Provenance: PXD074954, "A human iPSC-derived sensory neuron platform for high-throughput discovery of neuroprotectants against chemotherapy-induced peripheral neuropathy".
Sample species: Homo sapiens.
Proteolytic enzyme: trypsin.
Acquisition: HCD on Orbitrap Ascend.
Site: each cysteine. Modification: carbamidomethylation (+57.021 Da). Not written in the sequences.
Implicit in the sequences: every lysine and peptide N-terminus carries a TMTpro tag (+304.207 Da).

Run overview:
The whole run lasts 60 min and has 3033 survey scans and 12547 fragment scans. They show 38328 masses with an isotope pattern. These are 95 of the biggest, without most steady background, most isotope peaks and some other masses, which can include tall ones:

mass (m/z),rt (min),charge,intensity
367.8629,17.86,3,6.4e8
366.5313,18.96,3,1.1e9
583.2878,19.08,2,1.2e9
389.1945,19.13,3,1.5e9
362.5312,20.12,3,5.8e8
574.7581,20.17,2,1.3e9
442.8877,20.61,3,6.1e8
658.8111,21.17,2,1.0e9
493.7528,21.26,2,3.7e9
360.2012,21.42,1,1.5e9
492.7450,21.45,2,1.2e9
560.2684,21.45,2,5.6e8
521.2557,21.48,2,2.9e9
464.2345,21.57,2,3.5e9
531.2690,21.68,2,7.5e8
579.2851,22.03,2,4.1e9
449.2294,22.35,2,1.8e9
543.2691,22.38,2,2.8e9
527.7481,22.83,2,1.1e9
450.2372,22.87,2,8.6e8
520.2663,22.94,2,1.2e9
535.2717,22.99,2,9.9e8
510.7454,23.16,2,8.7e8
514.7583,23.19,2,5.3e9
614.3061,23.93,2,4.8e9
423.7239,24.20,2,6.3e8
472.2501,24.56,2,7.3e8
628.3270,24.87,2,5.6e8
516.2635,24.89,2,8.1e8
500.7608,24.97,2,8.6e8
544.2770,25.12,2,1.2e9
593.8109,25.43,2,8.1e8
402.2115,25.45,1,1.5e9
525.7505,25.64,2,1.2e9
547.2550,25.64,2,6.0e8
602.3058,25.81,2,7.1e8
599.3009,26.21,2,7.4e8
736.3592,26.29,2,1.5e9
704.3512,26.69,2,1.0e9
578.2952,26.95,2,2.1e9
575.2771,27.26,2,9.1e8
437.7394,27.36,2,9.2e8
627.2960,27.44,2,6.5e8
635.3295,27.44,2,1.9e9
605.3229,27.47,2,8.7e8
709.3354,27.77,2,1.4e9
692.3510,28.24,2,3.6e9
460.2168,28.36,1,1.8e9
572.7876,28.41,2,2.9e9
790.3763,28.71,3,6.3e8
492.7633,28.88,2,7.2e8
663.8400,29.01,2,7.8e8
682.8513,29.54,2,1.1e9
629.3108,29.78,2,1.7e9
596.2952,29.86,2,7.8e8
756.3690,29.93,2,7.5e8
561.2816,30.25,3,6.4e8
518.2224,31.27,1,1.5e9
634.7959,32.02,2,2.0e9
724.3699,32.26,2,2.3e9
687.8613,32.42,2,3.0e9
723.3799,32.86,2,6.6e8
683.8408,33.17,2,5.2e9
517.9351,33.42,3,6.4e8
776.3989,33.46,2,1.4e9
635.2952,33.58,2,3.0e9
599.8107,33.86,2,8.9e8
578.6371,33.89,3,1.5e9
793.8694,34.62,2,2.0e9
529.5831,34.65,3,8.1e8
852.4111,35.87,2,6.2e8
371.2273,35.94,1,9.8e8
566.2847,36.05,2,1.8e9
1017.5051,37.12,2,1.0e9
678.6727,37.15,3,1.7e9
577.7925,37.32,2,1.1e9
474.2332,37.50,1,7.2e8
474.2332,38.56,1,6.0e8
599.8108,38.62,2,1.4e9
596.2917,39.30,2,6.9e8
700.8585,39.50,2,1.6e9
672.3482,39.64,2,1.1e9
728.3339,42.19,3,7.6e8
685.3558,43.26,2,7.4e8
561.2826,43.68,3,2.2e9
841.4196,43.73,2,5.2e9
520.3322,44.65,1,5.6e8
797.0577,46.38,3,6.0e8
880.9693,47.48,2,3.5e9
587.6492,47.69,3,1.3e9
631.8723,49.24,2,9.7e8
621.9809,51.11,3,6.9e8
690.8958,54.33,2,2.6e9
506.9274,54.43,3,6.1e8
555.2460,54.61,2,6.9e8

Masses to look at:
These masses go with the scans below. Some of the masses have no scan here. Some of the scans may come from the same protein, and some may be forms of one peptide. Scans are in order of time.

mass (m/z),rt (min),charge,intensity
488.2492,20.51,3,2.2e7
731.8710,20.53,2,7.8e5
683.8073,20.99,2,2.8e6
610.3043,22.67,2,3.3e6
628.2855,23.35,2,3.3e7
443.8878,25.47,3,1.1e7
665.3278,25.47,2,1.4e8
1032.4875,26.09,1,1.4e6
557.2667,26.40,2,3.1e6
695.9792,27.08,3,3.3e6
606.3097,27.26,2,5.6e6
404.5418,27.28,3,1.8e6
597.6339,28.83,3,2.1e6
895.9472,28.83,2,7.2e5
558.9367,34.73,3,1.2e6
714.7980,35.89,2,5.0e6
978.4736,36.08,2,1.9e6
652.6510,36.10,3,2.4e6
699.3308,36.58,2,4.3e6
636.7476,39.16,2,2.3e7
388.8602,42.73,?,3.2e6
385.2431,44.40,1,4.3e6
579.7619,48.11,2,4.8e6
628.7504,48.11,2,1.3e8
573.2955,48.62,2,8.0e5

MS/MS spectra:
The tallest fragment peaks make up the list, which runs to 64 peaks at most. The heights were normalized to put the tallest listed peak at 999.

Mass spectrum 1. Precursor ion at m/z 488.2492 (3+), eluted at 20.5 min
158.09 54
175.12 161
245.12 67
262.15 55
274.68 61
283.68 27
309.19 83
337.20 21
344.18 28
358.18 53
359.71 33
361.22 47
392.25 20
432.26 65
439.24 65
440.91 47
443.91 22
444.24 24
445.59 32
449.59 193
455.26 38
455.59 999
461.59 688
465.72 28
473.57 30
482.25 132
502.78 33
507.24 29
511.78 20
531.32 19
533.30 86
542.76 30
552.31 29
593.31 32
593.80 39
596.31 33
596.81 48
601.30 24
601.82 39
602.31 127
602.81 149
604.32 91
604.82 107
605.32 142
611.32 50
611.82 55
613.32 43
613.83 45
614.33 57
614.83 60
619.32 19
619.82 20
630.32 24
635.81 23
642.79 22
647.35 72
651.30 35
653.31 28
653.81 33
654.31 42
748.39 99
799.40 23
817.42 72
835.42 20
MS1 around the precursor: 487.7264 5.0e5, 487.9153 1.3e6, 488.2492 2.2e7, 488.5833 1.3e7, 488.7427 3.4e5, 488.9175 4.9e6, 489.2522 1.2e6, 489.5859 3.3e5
Peaks accounted for:
  158.09 y1-NH3
  175.12 y1
  245.12 y2-NH3
  262.15 y2
  274.68 b2²⁺
  309.19 b3-H3PO4²⁺
  358.18 b3²⁺
  359.71 b4-H3PO4²⁺
  361.22 y3
  392.25 b1
  432.26 y4
  455.59 parent-H3PO4³⁺
  465.72 b5²⁺
  482.25 parent-H2O³⁺
  502.78 b7-H3PO4²⁺
  507.24 b6-H2O²⁺
  531.32 b2-NH3
  533.30 y5
  542.76 b7-H2O²⁺
  552.31 b8-H3PO4²⁺
  601.30 b8²⁺
  630.32 y6-NH3
  635.81 b9-H2O²⁺
  647.35 y6
  748.39 y7
  817.42 y8-H3PO4
Leading candidate: SRS[+79.9663]TNTAVSR - confident
Protein: Arginine and glutamate-rich protein 1 (ARGLU1, Q9NWB6)

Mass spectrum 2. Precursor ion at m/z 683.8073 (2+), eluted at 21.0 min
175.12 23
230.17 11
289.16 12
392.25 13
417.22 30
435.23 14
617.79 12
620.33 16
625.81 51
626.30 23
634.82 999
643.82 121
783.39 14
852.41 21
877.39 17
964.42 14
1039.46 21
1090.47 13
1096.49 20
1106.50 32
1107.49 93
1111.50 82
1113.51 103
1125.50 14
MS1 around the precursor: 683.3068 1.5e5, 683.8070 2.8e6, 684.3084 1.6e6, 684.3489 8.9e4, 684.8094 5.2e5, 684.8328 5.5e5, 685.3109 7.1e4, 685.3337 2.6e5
Peaks accounted for:
  175.12 y1
  289.16 y2
  392.25 b1
  417.22 y3
  620.33 b5
  634.82 parent-H3PO4²⁺
  783.39 b6
  852.41 b7-H3PO4
  877.39 y9-H3PO4
Leading candidate: SGGGGYS[+79.9663]QNR - confident
Protein: Heterogeneous nuclear ribonucleoprotein U-like protein 1 (HNRNPUL1, Q9BUJ2)

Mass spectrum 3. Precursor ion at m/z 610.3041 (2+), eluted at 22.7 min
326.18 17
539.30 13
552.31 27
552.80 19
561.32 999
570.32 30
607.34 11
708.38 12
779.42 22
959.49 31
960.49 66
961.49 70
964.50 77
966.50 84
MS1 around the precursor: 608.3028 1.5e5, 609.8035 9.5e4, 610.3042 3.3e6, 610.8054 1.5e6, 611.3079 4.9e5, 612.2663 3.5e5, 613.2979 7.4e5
Peaks accounted for:
  561.32 parent-H3PO4²⁺
  607.34 b3
  708.38 b4
  779.42 b5
Leading candidate: STNTAVS[+79.9663]R - probable
Protein: Arginine and glutamate-rich protein 1 (ARGLU1, Q9NWB6)

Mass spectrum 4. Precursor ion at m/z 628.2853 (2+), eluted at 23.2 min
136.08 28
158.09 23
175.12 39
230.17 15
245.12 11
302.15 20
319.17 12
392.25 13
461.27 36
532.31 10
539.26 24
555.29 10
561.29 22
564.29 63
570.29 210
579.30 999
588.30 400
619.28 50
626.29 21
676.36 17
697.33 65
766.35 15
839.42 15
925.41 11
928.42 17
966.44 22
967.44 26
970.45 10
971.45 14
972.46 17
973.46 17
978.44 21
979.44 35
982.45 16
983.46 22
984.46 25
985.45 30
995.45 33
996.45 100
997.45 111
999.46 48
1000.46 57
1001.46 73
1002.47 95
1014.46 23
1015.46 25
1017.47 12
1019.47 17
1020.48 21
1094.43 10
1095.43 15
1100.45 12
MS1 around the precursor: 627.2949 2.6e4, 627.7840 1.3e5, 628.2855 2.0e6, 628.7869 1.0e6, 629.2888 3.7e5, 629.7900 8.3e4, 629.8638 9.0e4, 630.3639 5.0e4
Peaks accounted for:
  136.08 imm. Y
  158.09 y1-NH3
  175.12 y1
  245.12 y2-NH3
  302.15 y3-NH3
  319.17 y3
  392.25 b1
  461.27 b2-H3PO4
  532.31 b3-H3PO4
  539.26 y5
  579.30 parent-H3PO4²⁺
  619.28 parent-H2O²⁺
  626.29 y6
  676.36 b5-H3PO4
  697.33 y7
  766.35 y8-H3PO4
  839.42 b6-H3PO4
Leading candidate: SS[+79.9663]ASGYGSR - confident
Protein: SAFB-like transcription modulator (SLTM, Q9NWH9)

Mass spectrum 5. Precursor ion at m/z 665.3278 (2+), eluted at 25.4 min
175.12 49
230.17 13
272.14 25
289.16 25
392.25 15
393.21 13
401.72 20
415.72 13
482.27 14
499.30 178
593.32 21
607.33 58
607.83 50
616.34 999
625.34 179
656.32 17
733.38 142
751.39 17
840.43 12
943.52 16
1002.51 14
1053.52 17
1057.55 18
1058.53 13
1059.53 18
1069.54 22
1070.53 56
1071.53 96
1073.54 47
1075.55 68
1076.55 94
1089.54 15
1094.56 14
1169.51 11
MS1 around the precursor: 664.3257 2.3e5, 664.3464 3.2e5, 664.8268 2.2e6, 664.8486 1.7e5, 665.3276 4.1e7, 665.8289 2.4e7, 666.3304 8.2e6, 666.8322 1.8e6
Peaks accounted for:
  175.12 y1
  272.14 y2-NH3
  289.16 y2
  392.25 b1
  482.27 y4-NH3
  499.30 y4
  593.32 b3
  616.34 parent-H3PO4²⁺
  656.32 parent-H2O²⁺
  733.38 b5-H3PO4
  840.43 y8-H3PO4
  943.52 b7-H3PO4
  1057.55 b8-H3PO4
Leading candidate: SSNAS[+79.9663]PINR - confident
Protein: SAFB-like transcription modulator (SLTM, Q9NWH9)

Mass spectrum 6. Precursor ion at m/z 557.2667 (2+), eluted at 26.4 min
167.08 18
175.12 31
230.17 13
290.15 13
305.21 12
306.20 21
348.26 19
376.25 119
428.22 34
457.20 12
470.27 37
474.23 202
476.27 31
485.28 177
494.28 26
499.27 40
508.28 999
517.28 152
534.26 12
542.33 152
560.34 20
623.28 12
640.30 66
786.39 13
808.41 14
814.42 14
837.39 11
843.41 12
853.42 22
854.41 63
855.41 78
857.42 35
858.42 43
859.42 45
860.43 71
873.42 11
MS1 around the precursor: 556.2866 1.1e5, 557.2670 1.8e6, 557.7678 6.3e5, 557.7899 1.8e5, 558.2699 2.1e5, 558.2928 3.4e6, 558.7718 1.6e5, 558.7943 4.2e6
Peaks accounted for:
  175.12 y1
  290.15 y2
  305.21 cleaved tag
  348.26 a1
  376.25 b1
  508.28 parent-H3PO4²⁺
  640.30 y6-H3PO4
Leading candidate: ASS[+79.9663]PPDR - likely; else AS[+79.9663]SPPDR - unlikely
Localization is not certain.
Protein: Arginine and glutamate-rich protein 1 (ARGLU1, Q9NWB6)

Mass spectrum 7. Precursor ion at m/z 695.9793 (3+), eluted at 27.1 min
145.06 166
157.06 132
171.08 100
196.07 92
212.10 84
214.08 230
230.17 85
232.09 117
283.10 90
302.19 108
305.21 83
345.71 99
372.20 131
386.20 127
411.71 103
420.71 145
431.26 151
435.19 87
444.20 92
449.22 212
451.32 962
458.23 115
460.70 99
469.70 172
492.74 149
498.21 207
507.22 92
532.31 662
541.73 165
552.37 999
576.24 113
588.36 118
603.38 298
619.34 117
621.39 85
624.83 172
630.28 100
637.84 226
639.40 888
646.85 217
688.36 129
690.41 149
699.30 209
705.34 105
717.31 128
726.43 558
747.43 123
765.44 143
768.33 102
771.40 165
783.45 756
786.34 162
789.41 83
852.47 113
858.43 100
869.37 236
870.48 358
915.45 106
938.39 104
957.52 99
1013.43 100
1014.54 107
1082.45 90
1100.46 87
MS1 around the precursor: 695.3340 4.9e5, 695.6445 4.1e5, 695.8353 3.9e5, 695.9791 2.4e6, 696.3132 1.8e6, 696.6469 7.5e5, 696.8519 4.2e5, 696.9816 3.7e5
Peaks accounted for:
  145.06 internal SG
  214.08 internal SGS-H2O
  232.09 internal SGS
  305.21 cleaved tag
  431.26 b2-H3PO4
  451.32 y1
  532.31 b3-H3PO4
  552.37 y2
  619.34 b4-H3PO4
  621.39 y3-H2O
  630.28 b3
  639.40 y3
  699.30 b4-H2O
  717.31 b4
  726.43 y4
  765.44 y5-H2O
  783.45 y5
  786.34 b5-H3PO4
  852.47 y6-H2O
  870.48 y6
  957.52 y7
  1014.54 y8
Leading candidate: GS[+79.9663]TSS[+79.9663]TSGSSGSSTK - likely; else GS[+79.9663]TSST[+79.9663]SGSSGSSTK - unlikely
Localization is not certain.
Protein: SAFB-like transcription modulator (SLTM, Q9NWH9)

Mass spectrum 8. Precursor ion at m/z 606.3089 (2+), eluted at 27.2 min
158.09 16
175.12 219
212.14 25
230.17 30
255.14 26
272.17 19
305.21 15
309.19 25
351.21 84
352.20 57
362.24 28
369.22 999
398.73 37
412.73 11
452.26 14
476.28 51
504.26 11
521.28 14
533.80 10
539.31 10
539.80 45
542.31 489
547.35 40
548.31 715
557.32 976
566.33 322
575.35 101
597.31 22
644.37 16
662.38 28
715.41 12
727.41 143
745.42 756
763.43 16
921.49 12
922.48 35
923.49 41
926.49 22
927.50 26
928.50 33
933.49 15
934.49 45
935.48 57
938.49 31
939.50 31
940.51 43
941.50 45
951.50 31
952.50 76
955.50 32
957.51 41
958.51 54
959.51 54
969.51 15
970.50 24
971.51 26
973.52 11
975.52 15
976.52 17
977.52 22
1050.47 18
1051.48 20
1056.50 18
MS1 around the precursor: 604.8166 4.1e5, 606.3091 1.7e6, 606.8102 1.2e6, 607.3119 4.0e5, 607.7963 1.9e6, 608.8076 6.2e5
Peaks accounted for:
  158.09 y1-NH3
  175.12 y1
  255.14 y2-NH3
  272.17 y2
  305.21 cleaved tag
  351.21 y3-H2O
  352.20 y3-NH3
  362.24 b1
  369.22 y3
  452.26 y4-H3PO4
  476.28 b2
  547.35 a3
  557.32 parent-H3PO4²⁺
  575.35 b3
  597.31 parent-H2O²⁺
  644.37 b4-H2O
  662.38 b4
  745.42 b5-H3PO4
Leading candidate: GNVST[+79.9663]PPR - confident
Protein: Juxtaposed with another zinc finger protein 1 (JAZF1, Q86VZ6)

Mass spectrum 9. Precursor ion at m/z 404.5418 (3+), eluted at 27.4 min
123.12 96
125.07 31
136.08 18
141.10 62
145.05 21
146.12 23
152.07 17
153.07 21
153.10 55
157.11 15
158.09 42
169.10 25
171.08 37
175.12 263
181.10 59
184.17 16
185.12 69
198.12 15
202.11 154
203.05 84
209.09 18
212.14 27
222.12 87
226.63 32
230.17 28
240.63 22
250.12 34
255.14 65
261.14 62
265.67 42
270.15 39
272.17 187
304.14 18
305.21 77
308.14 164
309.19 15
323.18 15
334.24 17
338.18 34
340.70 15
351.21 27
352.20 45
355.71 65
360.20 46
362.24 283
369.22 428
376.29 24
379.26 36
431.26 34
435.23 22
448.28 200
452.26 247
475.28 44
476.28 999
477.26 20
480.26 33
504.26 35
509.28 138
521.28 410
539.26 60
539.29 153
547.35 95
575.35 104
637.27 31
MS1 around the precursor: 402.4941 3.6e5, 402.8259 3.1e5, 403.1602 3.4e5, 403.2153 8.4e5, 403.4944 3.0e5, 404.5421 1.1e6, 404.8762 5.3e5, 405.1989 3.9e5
Same neutral mass as scan 8, at another charge and at about the same time. The peaks in common include that scan's b1, b2, b3, y1, y2 and y3.
Peaks accounted for:
  157.11 y1-H2O
  158.09 y1-NH3
  175.12 y1
  185.12 y3²⁺
  226.63 y4-H3PO4²⁺
  255.14 y2-NH3
  270.15 y5-H3PO4²⁺
  272.17 y2
  305.21 cleaved tag
  334.24 a1
  351.21 y3-H2O
  352.20 y3-NH3
  362.24 b1
  369.22 y3
  448.28 a2
  452.26 y4-H3PO4
  476.28 b2
  539.29 y5-H3PO4
  547.35 a3
  575.35 b3
  637.27 y5
Leading candidate: GNVST[+79.9663]PPR - confident
Protein: Juxtaposed with another zinc finger protein 1 (JAZF1, Q86VZ6)

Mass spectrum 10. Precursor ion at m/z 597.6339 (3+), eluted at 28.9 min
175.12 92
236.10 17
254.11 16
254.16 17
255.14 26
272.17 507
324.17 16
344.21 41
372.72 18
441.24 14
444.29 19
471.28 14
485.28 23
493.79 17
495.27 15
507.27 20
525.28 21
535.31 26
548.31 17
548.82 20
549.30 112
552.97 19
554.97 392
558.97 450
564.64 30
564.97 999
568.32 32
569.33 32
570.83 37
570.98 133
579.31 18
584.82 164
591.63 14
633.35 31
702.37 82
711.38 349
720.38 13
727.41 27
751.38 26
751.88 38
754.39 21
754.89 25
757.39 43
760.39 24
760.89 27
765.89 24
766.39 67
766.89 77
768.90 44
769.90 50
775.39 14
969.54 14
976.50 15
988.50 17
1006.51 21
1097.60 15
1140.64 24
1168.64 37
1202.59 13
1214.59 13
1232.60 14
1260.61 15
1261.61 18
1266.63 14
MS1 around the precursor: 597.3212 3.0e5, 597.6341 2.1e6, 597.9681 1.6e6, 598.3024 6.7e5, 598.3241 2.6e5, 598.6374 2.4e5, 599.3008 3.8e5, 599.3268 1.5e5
Peaks accounted for:
  175.12 y1
  254.16 y2-H2O
  255.14 y2-NH3
  272.17 y2
  344.21 b3²⁺
  372.72 b4²⁺
  441.24 b6-NH3²⁺
  485.28 b7²⁺
  525.28 y5-H3PO4
  549.30 b8²⁺
  564.97 parent-H3PO4³⁺
  584.82 b9²⁺
  591.63 parent-H2O³⁺
  633.35 b10²⁺
  711.38 b12-H3PO4²⁺
  727.41 b4-NH3
  969.54 b7
  1006.51 y11-H3PO4
  1097.60 b8
  1140.64 a9
  1168.64 b9
  1232.60 y13-H3PO4
Leading candidate: RPEGPGAQAPSS[+79.9663]PR - confident
Protein: Alpha-taxilin (TXLNA, P40222)

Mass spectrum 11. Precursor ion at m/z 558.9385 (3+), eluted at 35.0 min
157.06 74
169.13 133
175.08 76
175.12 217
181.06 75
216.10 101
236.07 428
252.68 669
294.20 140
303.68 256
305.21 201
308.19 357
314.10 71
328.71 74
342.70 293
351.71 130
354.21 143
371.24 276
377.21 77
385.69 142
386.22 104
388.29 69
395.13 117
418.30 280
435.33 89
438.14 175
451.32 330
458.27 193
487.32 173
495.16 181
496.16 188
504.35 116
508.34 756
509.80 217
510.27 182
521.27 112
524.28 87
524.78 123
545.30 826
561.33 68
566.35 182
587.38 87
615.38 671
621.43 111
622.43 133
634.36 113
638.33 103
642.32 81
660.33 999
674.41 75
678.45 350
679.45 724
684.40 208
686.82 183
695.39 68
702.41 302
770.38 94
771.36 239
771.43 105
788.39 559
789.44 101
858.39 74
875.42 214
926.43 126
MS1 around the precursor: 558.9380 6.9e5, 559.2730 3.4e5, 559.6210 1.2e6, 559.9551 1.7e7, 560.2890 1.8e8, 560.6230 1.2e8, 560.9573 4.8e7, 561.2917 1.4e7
Peaks accounted for:
  175.12 y1
  305.21 cleaved tag
  354.21 y3-NH3
  371.24 y3
  385.69 y7-H2O²⁺
  418.30 b1
  458.27 y4
  487.32 b2-H3PO4
  545.30 y5
  615.38 b3-H3PO4
  642.32 y6-H2O
  660.33 y6
  702.41 b4-H3PO4
  770.38 y7-H2O
  771.36 y7-NH3
  788.39 y7
  789.44 b5-H3PO4
  858.39 y8-NH3
  875.42 y8
Leading candidate: LS[+79.9663]QSSQDSSPVR - confident
Protein: Histone acetyltransferase KAT7 (KAT7, O95251)

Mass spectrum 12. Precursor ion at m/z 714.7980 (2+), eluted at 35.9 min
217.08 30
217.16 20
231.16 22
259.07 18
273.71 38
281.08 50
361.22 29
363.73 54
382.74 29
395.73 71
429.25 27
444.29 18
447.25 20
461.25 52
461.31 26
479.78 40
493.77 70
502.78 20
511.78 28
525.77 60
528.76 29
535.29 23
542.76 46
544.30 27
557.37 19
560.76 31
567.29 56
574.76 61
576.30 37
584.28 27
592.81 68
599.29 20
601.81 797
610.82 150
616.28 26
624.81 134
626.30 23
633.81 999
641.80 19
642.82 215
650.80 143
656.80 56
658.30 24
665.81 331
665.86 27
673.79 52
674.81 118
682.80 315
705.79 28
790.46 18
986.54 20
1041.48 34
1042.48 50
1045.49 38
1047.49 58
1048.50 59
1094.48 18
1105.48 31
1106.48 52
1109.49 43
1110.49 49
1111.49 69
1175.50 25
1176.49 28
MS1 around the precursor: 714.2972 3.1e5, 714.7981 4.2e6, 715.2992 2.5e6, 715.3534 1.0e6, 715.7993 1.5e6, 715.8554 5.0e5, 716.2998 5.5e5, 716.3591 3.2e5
Peaks accounted for:
  217.08 y2-CH4SO
  281.08 y2
  395.73 b4-H3PO4²⁺
  461.25 b5-H3PO4²⁺
  461.31 b1
  525.77 b6-H3PO4²⁺
  557.37 b2-NH3
  574.76 b6²⁺
  599.29 b7-H3PO4²⁺
  665.81 parent-H3PO4²⁺
  682.80 parent-CH4SO²⁺
  705.79 parent-H2O²⁺
  790.46 b4-H3PO4
Leading candidate: RLM[+15.9949]S[+79.9663]MEM[+15.9949]D - probable
Protein: Prostaglandin F2 receptor negative regulator (PTGFRN, Q9P2B2)

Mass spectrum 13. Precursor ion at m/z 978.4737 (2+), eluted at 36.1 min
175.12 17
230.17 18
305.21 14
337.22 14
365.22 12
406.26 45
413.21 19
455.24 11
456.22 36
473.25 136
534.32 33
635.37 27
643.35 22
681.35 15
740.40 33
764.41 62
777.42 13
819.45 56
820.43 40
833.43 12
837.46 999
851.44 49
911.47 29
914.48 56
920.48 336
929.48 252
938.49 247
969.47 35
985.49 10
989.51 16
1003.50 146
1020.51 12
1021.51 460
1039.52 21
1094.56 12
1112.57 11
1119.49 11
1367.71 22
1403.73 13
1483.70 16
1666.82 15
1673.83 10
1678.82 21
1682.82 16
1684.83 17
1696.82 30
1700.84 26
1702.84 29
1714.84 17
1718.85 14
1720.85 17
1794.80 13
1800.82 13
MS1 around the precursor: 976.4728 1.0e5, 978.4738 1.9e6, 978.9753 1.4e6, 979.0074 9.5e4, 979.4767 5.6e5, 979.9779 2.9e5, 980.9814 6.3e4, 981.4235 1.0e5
Peaks accounted for:
  175.12 y1
  305.21 cleaved tag
  365.22 internal PPGI
  406.26 b1
  455.24 y5-H2O
  456.22 y5-NH3
  473.25 y5
  534.32 b2
  635.37 b3
  643.35 y7
  740.40 y8
  764.41 b4
  819.45 y9-H2O
  820.43 y9-NH3
  833.43 b5-H2O
  837.46 y9
  851.44 b5
  929.48 parent-H3PO4²⁺
  969.47 parent-H2O²⁺
  1021.51 b7-H3PO4
  1094.56 y12-H3PO4
  1119.49 b7
  1483.70 b11
Leading candidate: TQTESST[+79.9663]PPGIPGGSR - possible; else TQTESS[+79.9663]TPPGIPGGSR - possible
Localization is not certain.
Protein: 3-phosphoinositide-dependent protein kinase 1 (PDPK1, O15530) (or a close relative)

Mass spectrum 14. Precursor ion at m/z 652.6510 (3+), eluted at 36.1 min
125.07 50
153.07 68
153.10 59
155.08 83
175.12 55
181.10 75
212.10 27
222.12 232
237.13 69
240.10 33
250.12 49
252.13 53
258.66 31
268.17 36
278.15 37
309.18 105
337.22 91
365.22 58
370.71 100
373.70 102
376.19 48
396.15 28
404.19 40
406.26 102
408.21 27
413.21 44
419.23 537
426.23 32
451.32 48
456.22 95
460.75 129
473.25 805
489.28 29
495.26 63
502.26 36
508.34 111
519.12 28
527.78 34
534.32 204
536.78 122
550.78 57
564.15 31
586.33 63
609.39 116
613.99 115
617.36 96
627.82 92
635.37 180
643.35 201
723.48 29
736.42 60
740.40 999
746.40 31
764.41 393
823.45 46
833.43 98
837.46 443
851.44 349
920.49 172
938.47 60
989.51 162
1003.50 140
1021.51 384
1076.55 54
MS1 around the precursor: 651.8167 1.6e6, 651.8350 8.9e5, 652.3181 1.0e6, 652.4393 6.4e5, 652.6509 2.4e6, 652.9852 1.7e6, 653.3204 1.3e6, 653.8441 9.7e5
Peaks accounted for:
  155.08 internal PG
  175.12 y1
  212.10 internal PGG
  237.13 y5²⁺
  252.13 internal PPG
  268.17 internal PGI
  365.22 internal PPGI
  370.71 y8²⁺
  376.19 y4
  406.26 b1
  419.23 y9²⁺
  456.22 y5-NH3
  460.75 y10-H3PO4²⁺
  473.25 y5
  534.32 b2
  586.33 y6
  617.36 b3-H2O
  635.37 b3
  643.35 y7
  736.42 a4
  740.40 y8
  746.40 b4-H2O
  764.41 b4
  823.45 a5
  833.43 b5-H2O
  837.46 y9
  851.44 b5
  920.49 y10-H3PO4
  938.47 b6
  1021.51 b7-H3PO4
Leading candidate: TQTESST[+79.9663]PPGIPGGSR - confident
Protein: 3-phosphoinositide-dependent protein kinase 1 (PDPK1, O15530) (or a close relative)

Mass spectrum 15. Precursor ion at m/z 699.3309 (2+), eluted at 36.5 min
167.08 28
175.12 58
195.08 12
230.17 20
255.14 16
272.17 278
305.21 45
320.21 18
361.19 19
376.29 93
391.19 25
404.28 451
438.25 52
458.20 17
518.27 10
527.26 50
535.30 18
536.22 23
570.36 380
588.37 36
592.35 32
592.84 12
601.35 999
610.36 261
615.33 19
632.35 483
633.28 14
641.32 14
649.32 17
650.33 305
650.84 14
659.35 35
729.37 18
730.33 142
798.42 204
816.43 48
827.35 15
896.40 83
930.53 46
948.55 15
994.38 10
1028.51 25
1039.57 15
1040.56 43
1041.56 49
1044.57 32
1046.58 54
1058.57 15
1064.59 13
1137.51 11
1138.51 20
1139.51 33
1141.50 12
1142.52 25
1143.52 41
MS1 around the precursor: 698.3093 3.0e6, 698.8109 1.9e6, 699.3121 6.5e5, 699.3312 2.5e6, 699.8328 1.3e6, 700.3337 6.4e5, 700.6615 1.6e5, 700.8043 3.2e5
Peaks accounted for:
  175.12 y1
  255.14 y2-NH3
  272.17 y2
  305.21 cleaved tag
  376.29 a1
  404.28 b1
  438.25 y4-H3PO4
  535.30 y5-H3PO4
  536.22 y4
  570.36 b3-H3PO4
  632.35 y6-H3PO4
  633.28 y5
  730.33 y6
  896.40 y8-H3PO4
  994.38 y8
  1028.51 b7-H3PO4
Leading candidate: VPS[+79.9663]PPPS[+79.9663]PR - confident
Protein: Pleckstrin homology domain-containing family G member 5 (PLEKHG5, O94827)

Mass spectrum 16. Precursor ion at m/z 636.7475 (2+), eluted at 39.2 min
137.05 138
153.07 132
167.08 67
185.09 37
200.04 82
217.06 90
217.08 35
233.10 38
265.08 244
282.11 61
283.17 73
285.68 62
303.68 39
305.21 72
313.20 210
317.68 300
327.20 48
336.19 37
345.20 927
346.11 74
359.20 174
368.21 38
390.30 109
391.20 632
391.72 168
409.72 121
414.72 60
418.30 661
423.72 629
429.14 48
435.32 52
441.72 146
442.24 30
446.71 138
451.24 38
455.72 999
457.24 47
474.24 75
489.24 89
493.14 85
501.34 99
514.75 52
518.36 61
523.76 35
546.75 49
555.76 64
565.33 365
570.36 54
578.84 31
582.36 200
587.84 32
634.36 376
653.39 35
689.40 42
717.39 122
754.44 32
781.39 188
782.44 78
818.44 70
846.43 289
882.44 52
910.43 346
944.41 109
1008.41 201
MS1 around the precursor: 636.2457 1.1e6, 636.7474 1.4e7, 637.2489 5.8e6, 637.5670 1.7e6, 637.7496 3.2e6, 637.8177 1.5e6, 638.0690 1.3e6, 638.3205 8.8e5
Peaks accounted for:
  265.08 y2
  305.21 cleaved tag
  390.30 a1
  418.30 b1
  501.34 b2-CH4SO
  565.33 b2
  634.36 b3-H3PO4
  781.39 b4-H3PO4
  910.43 b5-H3PO4
  944.41 b5-CH4SO
  1008.41 b5
Leading candidate: LM[+15.9949]S[+79.9663]M[+15.9949]EMD - confident
Protein: Prostaglandin F2 receptor negative regulator (PTGFRN, Q9P2B2)

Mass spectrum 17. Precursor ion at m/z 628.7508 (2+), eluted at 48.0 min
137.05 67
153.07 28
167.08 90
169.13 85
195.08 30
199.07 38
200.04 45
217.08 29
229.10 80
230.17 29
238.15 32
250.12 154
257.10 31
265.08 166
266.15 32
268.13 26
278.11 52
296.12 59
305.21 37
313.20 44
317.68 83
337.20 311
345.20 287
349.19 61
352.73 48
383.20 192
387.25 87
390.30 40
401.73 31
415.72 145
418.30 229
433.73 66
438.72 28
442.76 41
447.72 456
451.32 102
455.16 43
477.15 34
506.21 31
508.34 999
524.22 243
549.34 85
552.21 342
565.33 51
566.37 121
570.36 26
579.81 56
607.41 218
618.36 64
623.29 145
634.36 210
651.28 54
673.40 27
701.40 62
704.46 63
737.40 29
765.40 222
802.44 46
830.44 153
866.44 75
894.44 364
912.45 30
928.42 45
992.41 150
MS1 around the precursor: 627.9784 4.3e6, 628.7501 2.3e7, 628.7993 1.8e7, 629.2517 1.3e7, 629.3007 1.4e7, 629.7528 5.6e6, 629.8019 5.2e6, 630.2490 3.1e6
Relative to scan 16, the neutral mass is about 15.99 Da lighter. Recurring here: that scan's b1, b2 and y2. Moved by the same mass: scan 16's b5 to 992.41.
Peaks accounted for:
  265.08 y2
  305.21 cleaved tag
  390.30 a1
  418.30 b1
  565.33 b2
  634.36 b3-H3PO4
  765.40 b4-H3PO4
  894.44 b5-H3PO4
  928.42 b5-CH4SO
  992.41 b5
Leading candidate: LM[+15.9949]S[+79.9663]MEMD - probable
Protein: Prostaglandin F2 receptor negative regulator (PTGFRN, Q9P2B2)

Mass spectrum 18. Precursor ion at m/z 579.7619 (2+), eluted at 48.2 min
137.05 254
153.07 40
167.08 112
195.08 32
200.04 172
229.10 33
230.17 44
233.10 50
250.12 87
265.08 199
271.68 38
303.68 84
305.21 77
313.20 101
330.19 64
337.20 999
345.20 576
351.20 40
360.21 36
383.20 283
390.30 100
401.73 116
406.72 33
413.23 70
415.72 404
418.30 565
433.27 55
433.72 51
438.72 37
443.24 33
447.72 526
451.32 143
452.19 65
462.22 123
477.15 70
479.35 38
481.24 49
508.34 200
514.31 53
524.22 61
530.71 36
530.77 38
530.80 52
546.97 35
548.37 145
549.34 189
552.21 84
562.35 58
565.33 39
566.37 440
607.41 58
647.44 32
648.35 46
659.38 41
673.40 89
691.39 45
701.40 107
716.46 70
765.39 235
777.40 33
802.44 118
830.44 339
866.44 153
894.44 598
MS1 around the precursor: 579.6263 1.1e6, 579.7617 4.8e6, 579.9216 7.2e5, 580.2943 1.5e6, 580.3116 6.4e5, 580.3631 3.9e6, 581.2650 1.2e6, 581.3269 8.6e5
Against scan 17, the neutral mass is about 97.98 Da lighter. The peaks in common include scan 17's b1 and y2. Moved by the same mass: scan 17's b5 to 894.44.
Peaks accounted for:
  265.08 y2
  305.21 cleaved tag
  390.30 a1
  418.30 b1
  477.15 internal MS[-18.0106]M[+15.9949]E
  549.34 b2
  701.40 b4-CH4SO
  765.39 b4
  830.44 b5-CH4SO
  866.44 a5
  894.44 b5
Leading candidate: LMS[-18.0106]M[+15.9949]EMD - likely; else LM[+15.9949]S[-18.0106]MEMD - unlikely
Localization is not certain.
Protein: Prostaglandin F2 receptor negative regulator (PTGFRN, Q9P2B2)

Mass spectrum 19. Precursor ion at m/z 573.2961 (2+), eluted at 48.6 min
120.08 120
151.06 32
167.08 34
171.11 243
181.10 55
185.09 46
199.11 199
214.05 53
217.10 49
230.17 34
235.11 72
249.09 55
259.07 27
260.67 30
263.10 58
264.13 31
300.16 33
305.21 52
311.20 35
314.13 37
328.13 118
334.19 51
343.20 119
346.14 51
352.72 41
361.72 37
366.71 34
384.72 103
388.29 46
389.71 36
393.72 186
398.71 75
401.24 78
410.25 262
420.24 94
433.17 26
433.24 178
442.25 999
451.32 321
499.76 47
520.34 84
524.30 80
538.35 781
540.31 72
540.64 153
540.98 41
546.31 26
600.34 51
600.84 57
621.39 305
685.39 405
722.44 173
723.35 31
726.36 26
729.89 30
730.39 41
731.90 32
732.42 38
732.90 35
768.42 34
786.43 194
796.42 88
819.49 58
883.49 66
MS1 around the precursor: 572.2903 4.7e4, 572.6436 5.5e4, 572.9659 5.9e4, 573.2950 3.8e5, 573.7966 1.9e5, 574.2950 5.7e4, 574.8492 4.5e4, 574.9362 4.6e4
Peaks accounted for: none
Leading candidate: unknown

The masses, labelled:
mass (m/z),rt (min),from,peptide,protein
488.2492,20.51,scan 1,SRS[+79.9663]TNTAVSR,ARGLU1
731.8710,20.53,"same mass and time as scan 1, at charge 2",SRS[+79.9663]TNTAVSR,ARGLU1
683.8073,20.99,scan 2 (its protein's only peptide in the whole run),SGGGGYS[+79.9663]QNR,HNRNPUL1 (rests on one peptide)
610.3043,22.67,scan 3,STNTAVS[+79.9663]R,ARGLU1
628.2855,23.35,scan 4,SS[+79.9663]ASGYGSR,SLTM
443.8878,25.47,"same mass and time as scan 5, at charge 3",SSNAS[+79.9663]PINR,SLTM
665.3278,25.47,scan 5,SSNAS[+79.9663]PINR,SLTM
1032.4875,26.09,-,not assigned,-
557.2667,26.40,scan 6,ASS[+79.9663]PPDR (site uncertain),ARGLU1
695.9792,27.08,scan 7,GS[+79.9663]TSS[+79.9663]TSGSSGSSTK (site uncertain),SLTM
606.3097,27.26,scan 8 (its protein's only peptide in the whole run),GNVST[+79.9663]PPR,JAZF1 (rests on one peptide)
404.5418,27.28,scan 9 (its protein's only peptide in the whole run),GNVST[+79.9663]PPR,JAZF1 (rests on one peptide)
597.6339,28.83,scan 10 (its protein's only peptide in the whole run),RPEGPGAQAPSS[+79.9663]PR,TXLNA (rests on one peptide)
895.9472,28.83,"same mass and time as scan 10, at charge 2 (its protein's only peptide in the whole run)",RPEGPGAQAPSS[+79.9663]PR,TXLNA (rests on one peptide)
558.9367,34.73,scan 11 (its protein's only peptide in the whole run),LS[+79.9663]QSSQDSSPVR,KAT7 (rests on one peptide)
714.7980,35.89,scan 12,RLM[+15.9949]S[+79.9663]MEM[+15.9949]D,PTGFRN
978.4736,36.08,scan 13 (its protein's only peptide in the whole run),TQTESST[+79.9663]PPGIPGGSR (site uncertain),PDPK1 (or a close relative) (rests on one peptide)
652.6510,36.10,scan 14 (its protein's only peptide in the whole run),TQTESST[+79.9663]PPGIPGGSR,PDPK1 (or a close relative) (rests on one peptide)
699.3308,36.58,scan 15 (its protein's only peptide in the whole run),VPS[+79.9663]PPPS[+79.9663]PR,PLEKHG5 (rests on one peptide)
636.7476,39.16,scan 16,LM[+15.9949]S[+79.9663]M[+15.9949]EMD,PTGFRN
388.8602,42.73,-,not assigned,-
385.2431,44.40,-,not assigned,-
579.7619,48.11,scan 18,LMS[-18.0106]M[+15.9949]EMD (site uncertain),PTGFRN
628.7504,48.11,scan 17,LM[+15.9949]S[+79.9663]MEMD,PTGFRN
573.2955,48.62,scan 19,not assigned,-

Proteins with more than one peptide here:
- Scans 1, 3 and 6: 3 peptides of Arginine and glutamate-rich protein 1 (ARGLU1, Q9NWB6). These scans cover residues 58-67 and 75-81 of its 273 residues.
- Scans 4, 5 and 7: 3 peptides of SAFB-like transcription modulator (SLTM, Q9NWH9). These scans cover residues 370-384, 922-930 and 998-1006 of its 1034 residues.
- Scans 12, 16, 17 and 18: 2 peptides of Prostaglandin F2 receptor negative regulator (PTGFRN, Q9P2B2). These scans cover residues 872-879 of its 879 residues.